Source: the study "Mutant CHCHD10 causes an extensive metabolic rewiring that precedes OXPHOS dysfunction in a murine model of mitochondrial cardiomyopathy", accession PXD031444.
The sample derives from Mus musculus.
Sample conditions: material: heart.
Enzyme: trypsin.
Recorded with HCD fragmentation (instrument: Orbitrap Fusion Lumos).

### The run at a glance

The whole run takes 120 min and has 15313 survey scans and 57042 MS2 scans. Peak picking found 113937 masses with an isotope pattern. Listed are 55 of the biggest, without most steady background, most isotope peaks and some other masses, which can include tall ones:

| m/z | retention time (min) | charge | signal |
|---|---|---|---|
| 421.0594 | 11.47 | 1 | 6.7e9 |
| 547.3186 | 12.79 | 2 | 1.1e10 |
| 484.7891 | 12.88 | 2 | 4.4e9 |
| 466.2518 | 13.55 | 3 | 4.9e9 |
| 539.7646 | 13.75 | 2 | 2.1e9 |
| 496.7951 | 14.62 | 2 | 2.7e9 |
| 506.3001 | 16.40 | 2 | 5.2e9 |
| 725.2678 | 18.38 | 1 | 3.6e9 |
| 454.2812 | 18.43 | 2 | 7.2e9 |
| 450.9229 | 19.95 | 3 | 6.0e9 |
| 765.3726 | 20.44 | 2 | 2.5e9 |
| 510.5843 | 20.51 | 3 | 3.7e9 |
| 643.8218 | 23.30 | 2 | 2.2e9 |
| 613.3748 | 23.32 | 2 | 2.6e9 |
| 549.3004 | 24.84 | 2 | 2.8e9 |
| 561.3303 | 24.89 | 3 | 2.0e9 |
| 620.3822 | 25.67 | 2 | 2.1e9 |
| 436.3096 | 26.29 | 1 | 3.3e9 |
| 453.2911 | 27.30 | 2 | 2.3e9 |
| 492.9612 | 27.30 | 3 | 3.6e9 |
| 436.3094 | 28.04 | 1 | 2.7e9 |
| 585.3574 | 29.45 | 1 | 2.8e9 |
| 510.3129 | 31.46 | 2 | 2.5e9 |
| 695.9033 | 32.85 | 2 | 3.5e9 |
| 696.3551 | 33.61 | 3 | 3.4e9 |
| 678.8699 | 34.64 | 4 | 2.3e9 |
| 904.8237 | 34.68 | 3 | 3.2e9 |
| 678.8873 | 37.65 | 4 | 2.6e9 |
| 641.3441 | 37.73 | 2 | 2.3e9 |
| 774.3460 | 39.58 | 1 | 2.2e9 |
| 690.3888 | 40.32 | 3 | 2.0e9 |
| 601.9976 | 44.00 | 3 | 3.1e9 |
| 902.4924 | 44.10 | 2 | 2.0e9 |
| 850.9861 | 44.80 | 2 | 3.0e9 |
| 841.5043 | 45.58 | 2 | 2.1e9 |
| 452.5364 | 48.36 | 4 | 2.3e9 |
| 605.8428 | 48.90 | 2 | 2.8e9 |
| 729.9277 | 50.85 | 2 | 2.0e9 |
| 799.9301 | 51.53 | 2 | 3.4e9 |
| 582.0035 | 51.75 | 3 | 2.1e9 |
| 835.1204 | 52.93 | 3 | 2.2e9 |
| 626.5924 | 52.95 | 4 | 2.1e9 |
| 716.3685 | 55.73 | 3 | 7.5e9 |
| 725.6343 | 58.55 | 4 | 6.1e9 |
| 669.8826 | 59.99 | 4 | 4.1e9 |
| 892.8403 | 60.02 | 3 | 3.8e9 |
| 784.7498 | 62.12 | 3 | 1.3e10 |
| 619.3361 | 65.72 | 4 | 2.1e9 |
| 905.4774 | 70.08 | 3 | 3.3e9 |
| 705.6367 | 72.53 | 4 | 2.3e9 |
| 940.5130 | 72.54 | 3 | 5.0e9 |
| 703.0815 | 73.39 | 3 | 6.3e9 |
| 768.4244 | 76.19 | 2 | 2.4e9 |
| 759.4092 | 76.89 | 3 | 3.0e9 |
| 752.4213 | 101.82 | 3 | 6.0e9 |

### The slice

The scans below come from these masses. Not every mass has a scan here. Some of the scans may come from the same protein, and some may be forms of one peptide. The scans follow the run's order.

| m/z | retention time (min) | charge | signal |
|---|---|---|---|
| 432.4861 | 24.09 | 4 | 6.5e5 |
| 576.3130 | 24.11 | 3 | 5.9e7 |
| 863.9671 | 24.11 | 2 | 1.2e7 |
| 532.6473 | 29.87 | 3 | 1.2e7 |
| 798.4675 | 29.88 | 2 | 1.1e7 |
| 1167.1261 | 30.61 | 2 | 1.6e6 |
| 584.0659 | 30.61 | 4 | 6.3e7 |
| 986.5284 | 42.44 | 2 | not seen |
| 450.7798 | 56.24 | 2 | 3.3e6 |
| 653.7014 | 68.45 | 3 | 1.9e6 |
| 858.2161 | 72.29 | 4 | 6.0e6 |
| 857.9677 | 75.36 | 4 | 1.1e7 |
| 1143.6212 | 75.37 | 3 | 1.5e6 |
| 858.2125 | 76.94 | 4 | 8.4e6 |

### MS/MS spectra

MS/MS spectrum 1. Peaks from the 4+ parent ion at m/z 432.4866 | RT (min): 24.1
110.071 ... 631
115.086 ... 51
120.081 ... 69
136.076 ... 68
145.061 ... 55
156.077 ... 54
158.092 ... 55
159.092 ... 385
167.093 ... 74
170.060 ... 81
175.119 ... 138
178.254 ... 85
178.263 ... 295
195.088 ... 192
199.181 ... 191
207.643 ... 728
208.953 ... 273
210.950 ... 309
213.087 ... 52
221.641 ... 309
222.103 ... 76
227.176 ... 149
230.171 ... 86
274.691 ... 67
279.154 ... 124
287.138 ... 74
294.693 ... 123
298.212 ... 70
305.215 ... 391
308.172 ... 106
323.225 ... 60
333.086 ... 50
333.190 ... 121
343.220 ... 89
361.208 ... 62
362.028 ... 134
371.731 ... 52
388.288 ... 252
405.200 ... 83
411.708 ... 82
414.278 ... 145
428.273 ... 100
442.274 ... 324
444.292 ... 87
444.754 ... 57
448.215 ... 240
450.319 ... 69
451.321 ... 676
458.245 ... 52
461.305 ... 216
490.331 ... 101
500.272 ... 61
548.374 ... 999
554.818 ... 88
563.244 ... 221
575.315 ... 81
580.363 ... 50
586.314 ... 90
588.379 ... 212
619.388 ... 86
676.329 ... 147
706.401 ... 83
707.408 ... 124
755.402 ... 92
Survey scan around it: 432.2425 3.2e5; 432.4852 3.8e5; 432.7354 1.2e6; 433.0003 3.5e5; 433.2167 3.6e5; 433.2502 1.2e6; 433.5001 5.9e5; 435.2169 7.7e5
Fragment ions:
110.071 imm(H)
199.181 a2
227.176 b2
274.691 y2^2+
298.212 b3
305.215 cleaved tag
308.172 int(LGH)
333.086 int(C(cam)DG)
343.220 y3^2+
371.731 y4^2+
428.273 y5^2+
451.321 y1
458.245 b4
548.374 y2
Shortlist: {"IIAC(cam)DGGGGALGHPK(tmtpro)": "firm"}
From: NADH dehydrogenase [ubiquinone] iron-sulfur protein 6, mitochondrial (Ndufs6, P52503)

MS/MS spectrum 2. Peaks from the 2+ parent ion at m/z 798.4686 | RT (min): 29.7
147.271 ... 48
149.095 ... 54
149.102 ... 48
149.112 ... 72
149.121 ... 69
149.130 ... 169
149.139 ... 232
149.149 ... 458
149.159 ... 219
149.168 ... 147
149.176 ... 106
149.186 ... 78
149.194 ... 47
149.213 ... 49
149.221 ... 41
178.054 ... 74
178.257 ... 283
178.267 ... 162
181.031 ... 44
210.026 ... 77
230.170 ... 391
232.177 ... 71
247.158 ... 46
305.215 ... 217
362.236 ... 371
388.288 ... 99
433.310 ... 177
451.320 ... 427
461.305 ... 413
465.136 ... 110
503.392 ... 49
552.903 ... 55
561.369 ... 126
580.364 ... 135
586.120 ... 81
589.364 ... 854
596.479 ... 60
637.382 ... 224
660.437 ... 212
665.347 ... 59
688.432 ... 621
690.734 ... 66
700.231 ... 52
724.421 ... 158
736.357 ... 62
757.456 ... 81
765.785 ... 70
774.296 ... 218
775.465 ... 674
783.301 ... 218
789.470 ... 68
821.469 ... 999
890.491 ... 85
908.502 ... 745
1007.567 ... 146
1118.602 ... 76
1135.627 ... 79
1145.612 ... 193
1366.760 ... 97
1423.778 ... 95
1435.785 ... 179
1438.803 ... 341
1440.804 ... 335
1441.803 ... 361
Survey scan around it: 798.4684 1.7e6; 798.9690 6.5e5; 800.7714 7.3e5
Fragment ions:
305.215 cleaved tag
362.236 b1
433.310 a2
451.320 y1
461.305 b2
561.369 a3
580.364 y2
589.364 b3
637.382 y3
660.437 a4
688.432 b4
724.421 y4
757.456 b5-H2O
775.465 b5
821.469 y5
890.491 y6-H2O
908.502 y6
1007.567 y7
1118.602 y8-NH3
1135.627 y8
1145.612 b9
Shortlist: {"(tmtpro)-GVQVSPSGEK(tmtpro)": "firm"}
From: NADH dehydrogenase [ubiquinone] iron-sulfur protein 6, mitochondrial (Ndufs6, P52503)

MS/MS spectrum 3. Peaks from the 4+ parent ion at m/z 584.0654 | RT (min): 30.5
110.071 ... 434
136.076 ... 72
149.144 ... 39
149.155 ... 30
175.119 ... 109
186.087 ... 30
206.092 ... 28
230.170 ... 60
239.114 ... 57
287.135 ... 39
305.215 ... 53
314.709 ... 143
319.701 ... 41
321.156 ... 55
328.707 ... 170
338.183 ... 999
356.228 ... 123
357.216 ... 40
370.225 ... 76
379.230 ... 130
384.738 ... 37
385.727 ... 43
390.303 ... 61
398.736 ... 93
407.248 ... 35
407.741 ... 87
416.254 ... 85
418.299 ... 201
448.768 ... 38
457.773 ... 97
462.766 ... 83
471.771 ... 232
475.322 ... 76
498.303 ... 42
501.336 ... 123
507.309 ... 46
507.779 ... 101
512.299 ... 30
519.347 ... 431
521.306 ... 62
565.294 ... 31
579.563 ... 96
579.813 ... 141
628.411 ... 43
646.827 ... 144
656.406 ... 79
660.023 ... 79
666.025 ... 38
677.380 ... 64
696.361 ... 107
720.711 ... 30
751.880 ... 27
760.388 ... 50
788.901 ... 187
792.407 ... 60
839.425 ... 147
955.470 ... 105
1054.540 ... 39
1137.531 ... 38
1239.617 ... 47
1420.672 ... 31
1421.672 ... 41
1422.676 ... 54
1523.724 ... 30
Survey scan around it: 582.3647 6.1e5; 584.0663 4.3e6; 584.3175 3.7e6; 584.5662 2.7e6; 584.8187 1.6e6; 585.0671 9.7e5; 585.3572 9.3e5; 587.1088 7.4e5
Fragment ions:
110.071 imm(H)
136.076 imm(Y)
175.119 y1
186.087 int(GQ)
239.114 int(TH)
287.135 int(TGQ)
305.215 cleaved tag
319.701 b3-H2O^2+
321.156 y2-NH3
328.707 b3^2+
338.183 y2
370.225 b4-H2O^2+
379.230 b4^2+
390.303 a1
398.736 b5-H2O^2+
407.741 b5^2+
418.299 b1
462.766 b6-H2O^2+
471.771 b6^2+
501.336 b2-H2O
507.779 y5^2+
512.299 b7-H2O^2+
519.347 b2
521.306 b7^2+
565.294 y6^2+
579.563 precursor-H2O^4+
579.813 precursor-NH3^4+
628.411 a3
646.827 y7^2+
656.406 b3
666.025 b12^3+
677.380 int(DEK(tmtpro))
696.361 y8^2+
751.880 y9-NH3^2+
760.388 y9^2+
788.901 y10^2+
792.407 int(DEK(tmtpro)D)
839.425 y11^2+
Shortlist: {"(tmtpro)-ITHTGQVYDEK(tmtpro)DYR": "firm"}
From: NADH dehydrogenase [ubiquinone] iron-sulfur protein 6, mitochondrial (Ndufs6, P52503)

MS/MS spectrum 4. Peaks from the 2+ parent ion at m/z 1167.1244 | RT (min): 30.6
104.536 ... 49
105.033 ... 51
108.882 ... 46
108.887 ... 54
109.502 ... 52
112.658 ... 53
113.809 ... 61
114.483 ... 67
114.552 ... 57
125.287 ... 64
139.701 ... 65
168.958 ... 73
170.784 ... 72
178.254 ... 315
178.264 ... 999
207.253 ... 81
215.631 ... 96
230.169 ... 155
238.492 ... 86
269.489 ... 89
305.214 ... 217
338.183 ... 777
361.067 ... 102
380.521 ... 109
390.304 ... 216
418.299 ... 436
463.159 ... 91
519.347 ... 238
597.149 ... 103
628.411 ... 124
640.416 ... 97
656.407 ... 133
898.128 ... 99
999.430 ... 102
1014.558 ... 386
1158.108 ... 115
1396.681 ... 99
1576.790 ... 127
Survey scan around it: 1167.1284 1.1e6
Same neutral mass as scan 3, in a different charge state and at about the same time. Recurring here: that scan's b1, b2, b3 and y2.
Fragment ions:
305.214 cleaved tag
338.183 y2
390.304 a1
418.299 b1
519.347 b2
628.411 a3
656.407 b3
1014.558 y5
1576.790 y10
Shortlist: {"(tmtpro)-ITHTGQVYDEK(tmtpro)DYR": "good"}
From: NADH dehydrogenase [ubiquinone] iron-sulfur protein 6, mitochondrial (Ndufs6, P52503)

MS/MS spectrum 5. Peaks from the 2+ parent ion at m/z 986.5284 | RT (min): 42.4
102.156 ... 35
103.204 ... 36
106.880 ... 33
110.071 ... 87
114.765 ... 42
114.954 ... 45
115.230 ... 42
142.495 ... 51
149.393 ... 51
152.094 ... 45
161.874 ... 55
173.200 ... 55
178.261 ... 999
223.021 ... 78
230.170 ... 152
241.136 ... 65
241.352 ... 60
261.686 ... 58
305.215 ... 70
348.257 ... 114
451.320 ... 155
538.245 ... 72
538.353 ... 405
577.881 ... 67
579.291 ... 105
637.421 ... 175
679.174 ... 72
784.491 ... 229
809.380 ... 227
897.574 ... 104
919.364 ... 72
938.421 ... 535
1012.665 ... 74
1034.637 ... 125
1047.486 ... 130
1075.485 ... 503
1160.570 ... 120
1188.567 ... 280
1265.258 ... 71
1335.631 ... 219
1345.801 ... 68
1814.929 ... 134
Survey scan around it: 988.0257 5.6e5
Fragment ions:
110.071 imm(H)
305.215 cleaved tag
451.320 y1
538.245 b6^2+
538.353 y2
579.291 b2
637.421 y3
784.491 y4
809.380 b4
897.574 y5
938.421 b5
1034.637 y6
1047.486 a6
1075.485 b6
1160.570 a7
1188.567 b7
1335.631 b8
Shortlist: {"(tmtpro)-C(cam)NTEEHIFVSK(tmtpro)": "firm"}
From: Lysosome-associated membrane glycoprotein 1 (Lamp1, P11438)

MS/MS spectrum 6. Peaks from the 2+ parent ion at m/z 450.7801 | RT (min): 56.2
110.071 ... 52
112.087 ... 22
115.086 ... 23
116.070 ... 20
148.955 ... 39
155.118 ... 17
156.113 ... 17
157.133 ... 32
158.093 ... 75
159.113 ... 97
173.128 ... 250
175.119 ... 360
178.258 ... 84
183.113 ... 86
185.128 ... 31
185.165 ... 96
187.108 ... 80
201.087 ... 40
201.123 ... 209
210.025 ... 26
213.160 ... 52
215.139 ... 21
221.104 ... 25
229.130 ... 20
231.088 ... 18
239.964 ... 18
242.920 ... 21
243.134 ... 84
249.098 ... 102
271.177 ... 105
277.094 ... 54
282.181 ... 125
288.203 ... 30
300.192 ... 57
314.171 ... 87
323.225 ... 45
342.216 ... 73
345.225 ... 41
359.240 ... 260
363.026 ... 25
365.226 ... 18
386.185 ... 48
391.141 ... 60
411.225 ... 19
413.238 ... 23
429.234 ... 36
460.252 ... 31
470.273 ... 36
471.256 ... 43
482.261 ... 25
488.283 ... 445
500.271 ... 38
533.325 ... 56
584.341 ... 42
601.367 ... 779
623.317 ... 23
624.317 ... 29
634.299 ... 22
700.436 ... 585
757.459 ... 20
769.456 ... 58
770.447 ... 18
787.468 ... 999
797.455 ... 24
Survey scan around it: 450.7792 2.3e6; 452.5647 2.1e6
Fragment ions: none
Shortlist: not identified

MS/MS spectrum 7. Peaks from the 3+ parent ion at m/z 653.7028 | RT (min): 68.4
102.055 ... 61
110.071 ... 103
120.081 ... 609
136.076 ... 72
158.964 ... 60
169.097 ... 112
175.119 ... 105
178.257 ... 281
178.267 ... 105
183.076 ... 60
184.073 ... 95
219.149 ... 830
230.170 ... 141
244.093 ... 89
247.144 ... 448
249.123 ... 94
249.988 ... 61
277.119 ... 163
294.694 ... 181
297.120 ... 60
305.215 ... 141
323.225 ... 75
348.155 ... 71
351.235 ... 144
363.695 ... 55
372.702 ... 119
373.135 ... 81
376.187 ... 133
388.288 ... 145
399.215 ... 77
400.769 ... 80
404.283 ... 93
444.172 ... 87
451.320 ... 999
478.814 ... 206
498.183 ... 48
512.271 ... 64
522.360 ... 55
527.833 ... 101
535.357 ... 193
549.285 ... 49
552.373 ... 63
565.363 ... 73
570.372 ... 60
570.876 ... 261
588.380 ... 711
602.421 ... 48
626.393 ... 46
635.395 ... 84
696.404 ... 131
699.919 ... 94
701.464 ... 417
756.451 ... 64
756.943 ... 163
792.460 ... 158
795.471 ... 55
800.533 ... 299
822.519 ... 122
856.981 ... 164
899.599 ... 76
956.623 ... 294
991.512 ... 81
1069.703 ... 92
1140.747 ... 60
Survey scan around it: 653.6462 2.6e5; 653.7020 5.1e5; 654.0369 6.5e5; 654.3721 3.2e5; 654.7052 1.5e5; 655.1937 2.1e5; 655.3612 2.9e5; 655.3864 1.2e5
Fragment ions:
102.055 imm(E)
110.071 imm(H)
120.081 imm(F)
219.149 a2
244.093 int(NE)
247.144 b2
249.123 int(FE-CO)
277.119 int(FE)
294.694 y2^2+
305.215 cleaved tag
348.155 int(FEA)
351.235 y3^2+
373.135 int(NEE)
376.187 b3
400.769 y4^2+
444.172 int(EANE)
451.320 y1
478.814 y6^2+
535.357 y7^2+
570.372 y2-H2O
570.876 y8^2+
588.380 y2
626.393 y9-H2O^2+
635.395 y9^2+
699.919 y10^2+
701.464 y3
756.943 y11^2+
792.460 y12^2+
800.533 y4
856.981 y13^2+
899.599 y5
956.623 y6
1069.703 y7
1140.747 y8
Shortlist: {"VFEANEEALGVVLHK(tmtpro)": "firm"}
From: Mitochondrial import inner membrane translocase subunit TIM44 (Timm44, O35857)

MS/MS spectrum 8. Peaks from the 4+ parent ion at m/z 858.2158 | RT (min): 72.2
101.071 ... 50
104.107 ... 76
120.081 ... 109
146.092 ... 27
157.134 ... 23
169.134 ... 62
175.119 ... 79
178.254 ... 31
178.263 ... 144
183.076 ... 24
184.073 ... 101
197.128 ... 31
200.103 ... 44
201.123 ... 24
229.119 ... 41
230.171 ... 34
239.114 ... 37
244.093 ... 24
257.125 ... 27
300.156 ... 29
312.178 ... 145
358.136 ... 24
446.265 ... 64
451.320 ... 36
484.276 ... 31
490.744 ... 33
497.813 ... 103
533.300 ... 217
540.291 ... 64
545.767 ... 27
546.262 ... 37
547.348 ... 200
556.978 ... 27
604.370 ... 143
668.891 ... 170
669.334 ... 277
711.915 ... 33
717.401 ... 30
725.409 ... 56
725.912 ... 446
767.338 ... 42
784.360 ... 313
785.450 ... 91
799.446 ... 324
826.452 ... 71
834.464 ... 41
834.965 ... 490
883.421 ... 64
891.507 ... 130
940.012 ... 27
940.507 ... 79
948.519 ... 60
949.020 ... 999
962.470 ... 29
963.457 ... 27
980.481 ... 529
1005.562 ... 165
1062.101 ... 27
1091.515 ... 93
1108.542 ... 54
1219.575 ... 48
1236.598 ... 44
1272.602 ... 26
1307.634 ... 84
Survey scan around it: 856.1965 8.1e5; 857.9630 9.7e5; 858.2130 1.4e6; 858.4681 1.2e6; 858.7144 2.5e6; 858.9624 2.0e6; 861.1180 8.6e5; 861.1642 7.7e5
Fragment ions:
101.071 imm(Q)
120.081 imm(F)
169.134 int(PV-CO)
175.119 y1
197.128 int(PV)
200.103 int(AQ)
201.123 int(EV-CO)
229.119 int(EV)
244.093 int(NE)
257.125 int(QQ)
300.156 int(AID)
312.178 y2
358.136 int(NEN)
490.744 y8^2+
497.813 b3^2+
540.291 y4
545.767 y9-H2O^2+
546.262 y9-NH3^2+
547.348 b4^2+
604.370 b5^2+
668.891 b6^2+
669.334 y5
717.401 b7-NH3^2+
725.912 b7^2+
767.338 y6-NH3
784.360 y6
799.446 b8^2+
826.452 b9-NH3^2+
834.965 b9^2+
883.421 y7
891.507 b10^2+
940.012 b11-H2O^2+
940.507 b11-NH3^2+
949.020 b11^2+
962.470 y8-H2O
963.457 y8-NH3
980.481 y8
1005.562 b12^2+
1062.101 b13^2+
1091.515 y9-NH3
1108.542 y9
1219.575 y10-NH3
1236.598 y10
1307.634 y11
Shortlist: {"(tmtpro)-QK(tmtpro)EVNENFAIDLIAQQPVN(deam)EVEHR": "firm"}
From: NADH dehydrogenase [ubiquinone] iron-sulfur protein 6, mitochondrial (Ndufs6, P52503)

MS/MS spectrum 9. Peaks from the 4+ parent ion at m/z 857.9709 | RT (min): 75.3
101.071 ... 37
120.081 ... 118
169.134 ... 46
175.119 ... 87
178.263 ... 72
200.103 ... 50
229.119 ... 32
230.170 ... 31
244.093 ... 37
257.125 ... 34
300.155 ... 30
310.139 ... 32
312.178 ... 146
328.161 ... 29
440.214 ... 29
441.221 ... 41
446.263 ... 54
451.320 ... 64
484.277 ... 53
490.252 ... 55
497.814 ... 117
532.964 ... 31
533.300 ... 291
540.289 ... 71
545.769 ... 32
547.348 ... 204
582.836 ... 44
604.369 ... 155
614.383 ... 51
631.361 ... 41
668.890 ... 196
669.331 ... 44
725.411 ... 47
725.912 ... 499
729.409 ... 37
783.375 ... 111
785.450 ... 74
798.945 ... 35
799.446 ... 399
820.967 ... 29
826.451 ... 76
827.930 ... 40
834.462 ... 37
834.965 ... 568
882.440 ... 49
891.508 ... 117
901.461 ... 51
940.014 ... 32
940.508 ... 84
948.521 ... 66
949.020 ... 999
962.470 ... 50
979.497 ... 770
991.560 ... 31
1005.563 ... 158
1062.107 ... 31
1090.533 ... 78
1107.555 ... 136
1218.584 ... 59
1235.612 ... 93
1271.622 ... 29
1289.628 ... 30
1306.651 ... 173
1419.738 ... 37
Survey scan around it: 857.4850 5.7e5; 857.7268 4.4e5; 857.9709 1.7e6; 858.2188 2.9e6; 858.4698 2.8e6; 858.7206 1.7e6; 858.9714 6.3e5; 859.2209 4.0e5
Relative to scan 8, this peptide measures about 0.98 Da lighter. Shared peaks include scan 8's b10^2+, b11^2+, b12^2+, b13^2+, y1, y2, y4 and y5. Moved by the same mass, divided by the ion's charge: scan 8's y6 to 783.375, y7 to 882.440, y8 to 979.497, y8^2+ to 490.252, y9 to 1107.555.
Fragment ions:
101.071 imm(Q)
120.081 imm(F)
175.119 y1
200.103 int(AQ)
229.119 int(EV)
244.093 int(NE)
257.125 int(QQ)
300.155 int(AID)
312.178 y2
328.161 int(AQQ)
440.214 int(PVNE)
441.221 y3
490.252 y8^2+
497.814 b3^2+
540.289 y4
545.769 y9-NH3^2+
547.348 b4^2+
604.369 b5^2+
668.890 b6^2+
669.331 y5
725.912 b7^2+
783.375 y6
799.446 b8^2+
826.451 b9-NH3^2+
834.965 b9^2+
882.440 y7
891.508 b10^2+
940.014 b11-H2O^2+
940.508 b11-NH3^2+
949.020 b11^2+
962.470 y8-NH3
979.497 y8
1005.563 b12^2+
1062.107 b13^2+
1090.533 y9-NH3
1107.555 y9
1218.584 y10-NH3
1235.612 y10
1289.628 y11-NH3
1306.651 y11
1419.738 y12
Shortlist: {"(tmtpro)-QK(tmtpro)EVNENFAIDLIAQQPVNEVEHR": "firm"}
From: NADH dehydrogenase [ubiquinone] iron-sulfur protein 6, mitochondrial (Ndufs6, P52503)

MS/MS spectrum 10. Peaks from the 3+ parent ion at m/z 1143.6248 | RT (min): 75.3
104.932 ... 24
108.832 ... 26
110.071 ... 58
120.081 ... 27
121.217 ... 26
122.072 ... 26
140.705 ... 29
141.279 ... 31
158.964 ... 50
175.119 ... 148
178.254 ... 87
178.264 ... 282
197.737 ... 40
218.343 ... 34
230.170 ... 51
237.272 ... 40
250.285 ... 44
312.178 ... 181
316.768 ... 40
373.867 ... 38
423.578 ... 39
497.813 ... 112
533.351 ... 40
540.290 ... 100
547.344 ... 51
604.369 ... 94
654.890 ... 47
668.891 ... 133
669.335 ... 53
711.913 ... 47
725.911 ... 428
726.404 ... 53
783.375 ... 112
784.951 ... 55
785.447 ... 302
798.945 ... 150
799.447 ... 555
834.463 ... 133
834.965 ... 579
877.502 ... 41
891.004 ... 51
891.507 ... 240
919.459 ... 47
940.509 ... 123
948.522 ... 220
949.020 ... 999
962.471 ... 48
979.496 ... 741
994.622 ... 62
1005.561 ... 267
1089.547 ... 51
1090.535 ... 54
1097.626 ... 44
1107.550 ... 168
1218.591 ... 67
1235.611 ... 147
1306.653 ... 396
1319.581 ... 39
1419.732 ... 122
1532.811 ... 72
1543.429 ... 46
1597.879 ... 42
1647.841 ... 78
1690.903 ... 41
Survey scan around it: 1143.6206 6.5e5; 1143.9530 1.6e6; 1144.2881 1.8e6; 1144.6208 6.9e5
Same neutral mass as scan 9, in a different charge state and at about the same time. Recurring here: that scan's y4, y5, y6, y8, y9, y10, y11 and y12.
Fragment ions:
110.071 imm(H)
120.081 imm(F)
175.119 y1
312.178 y2
497.813 b3^2+
540.290 y4
547.344 b4^2+
604.369 b5^2+
668.891 b6^2+
669.335 y5
725.911 b7^2+
783.375 y6
799.447 b8^2+
834.965 b9^2+
891.507 b10^2+
940.509 b11-NH3^2+
949.020 b11^2+
962.471 y8-NH3
979.496 y8
994.622 b3
1005.561 b12^2+
1089.547 y9-H2O
1090.535 y9-NH3
1097.626 b14^2+
1107.550 y9
1218.591 y10-NH3
1235.611 y10
1306.653 y11
1419.732 y12
1532.811 y13
1597.879 b8
1647.841 y14
Shortlist: {"(tmtpro)-QK(tmtpro)EVNENFAIDLIAQQPVNEVEHR": "firm"}
From: NADH dehydrogenase [ubiquinone] iron-sulfur protein 6, mitochondrial (Ndufs6, P52503)

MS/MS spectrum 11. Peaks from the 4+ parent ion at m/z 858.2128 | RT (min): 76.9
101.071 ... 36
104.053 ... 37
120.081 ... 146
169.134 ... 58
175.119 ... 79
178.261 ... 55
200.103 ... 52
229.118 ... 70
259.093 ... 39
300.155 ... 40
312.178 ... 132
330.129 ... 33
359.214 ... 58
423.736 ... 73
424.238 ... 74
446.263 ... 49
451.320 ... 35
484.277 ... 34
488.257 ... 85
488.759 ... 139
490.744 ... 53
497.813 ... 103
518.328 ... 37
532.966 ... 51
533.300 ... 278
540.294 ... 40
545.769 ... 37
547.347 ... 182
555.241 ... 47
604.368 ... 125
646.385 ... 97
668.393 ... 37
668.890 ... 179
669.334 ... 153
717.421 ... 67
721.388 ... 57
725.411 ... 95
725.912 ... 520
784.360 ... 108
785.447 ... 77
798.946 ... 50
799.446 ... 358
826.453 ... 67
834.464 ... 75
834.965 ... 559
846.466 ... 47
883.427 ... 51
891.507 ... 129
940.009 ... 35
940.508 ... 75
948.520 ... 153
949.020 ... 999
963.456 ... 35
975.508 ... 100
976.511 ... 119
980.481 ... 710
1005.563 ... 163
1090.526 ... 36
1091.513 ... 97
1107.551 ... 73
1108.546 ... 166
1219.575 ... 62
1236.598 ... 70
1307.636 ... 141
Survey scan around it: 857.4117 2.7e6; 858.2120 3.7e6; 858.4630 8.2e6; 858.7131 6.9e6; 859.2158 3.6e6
The same precursor as scan 8, but 5 min later. The peaks in common include scan 8's y5, y6, y7, y8, y8^2+, y9, y10 and y11.
Fragment ions:
101.071 imm(Q)
120.081 imm(F)
175.119 y1
200.103 int(AQ)
229.118 int(EV)
300.155 int(AID)
312.178 y2
490.744 y8^2+
497.813 b3^2+
540.294 y4
545.769 y9-H2O^2+
547.347 b4^2+
604.368 b5^2+
668.890 b6^2+
669.334 y5
725.912 b7^2+
784.360 y6
799.446 b8^2+
826.453 b9-NH3^2+
834.965 b9^2+
883.427 y7
891.507 b10^2+
940.009 b11-H2O^2+
940.508 b11-NH3^2+
949.020 b11^2+
963.456 y8-NH3
980.481 y8
1005.563 b12^2+
1090.526 y9-H2O
1091.513 y9-NH3
1108.546 y9
1219.575 y10-NH3
1236.598 y10
1307.636 y11
Shortlist: {"(tmtpro)-QK(tmtpro)EVNENFAIDLIAQQPVN(deam)EVEHR": "firm"}
From: NADH dehydrogenase [ubiquinone] iron-sulfur protein 6, mitochondrial (Ndufs6, P52503)

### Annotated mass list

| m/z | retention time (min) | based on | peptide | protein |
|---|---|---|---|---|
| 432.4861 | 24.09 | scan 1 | IIAC(cam)DGGGGALGHPK(tmtpro) | Ndufs6 |
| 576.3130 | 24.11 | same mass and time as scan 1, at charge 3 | IIAC(cam)DGGGGALGHPK(tmtpro) | Ndufs6 |
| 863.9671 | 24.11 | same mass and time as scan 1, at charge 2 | IIAC(cam)DGGGGALGHPK(tmtpro) | Ndufs6 |
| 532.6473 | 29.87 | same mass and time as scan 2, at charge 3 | (tmtpro)-GVQVSPSGEK(tmtpro) | Ndufs6 |
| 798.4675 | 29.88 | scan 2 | (tmtpro)-GVQVSPSGEK(tmtpro) | Ndufs6 |
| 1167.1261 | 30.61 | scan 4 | (tmtpro)-ITHTGQVYDEK(tmtpro)DYR | Ndufs6 |
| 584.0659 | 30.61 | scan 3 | (tmtpro)-ITHTGQVYDEK(tmtpro)DYR | Ndufs6 |
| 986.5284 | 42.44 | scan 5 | (tmtpro)-C(cam)NTEEHIFVSK(tmtpro) | Lamp1 |
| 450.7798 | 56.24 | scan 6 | no label | - |
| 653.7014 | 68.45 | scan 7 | VFEANEEALGVVLHK(tmtpro) | Timm44 |
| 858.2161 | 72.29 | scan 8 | (tmtpro)-QK(tmtpro)EVNENFAIDLIAQQPVN(deam)EVEHR | Ndufs6 |
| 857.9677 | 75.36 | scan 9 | (tmtpro)-QK(tmtpro)EVNENFAIDLIAQQPVNEVEHR | Ndufs6 |
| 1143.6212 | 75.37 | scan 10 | (tmtpro)-QK(tmtpro)EVNENFAIDLIAQQPVNEVEHR | Ndufs6 |
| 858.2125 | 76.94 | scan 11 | (tmtpro)-QK(tmtpro)EVNENFAIDLIAQQPVN(deam)EVEHR | Ndufs6 |

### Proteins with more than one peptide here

- Scans 1, 2, 3, 4, 8, 9, 10 and 11: 4 peptides of NADH dehydrogenase [ubiquinone] iron-sulfur protein 6, mitochondrial (Ndufs6, P52503). These scans cover residues 21-44 and 52-90 of its 116 residues.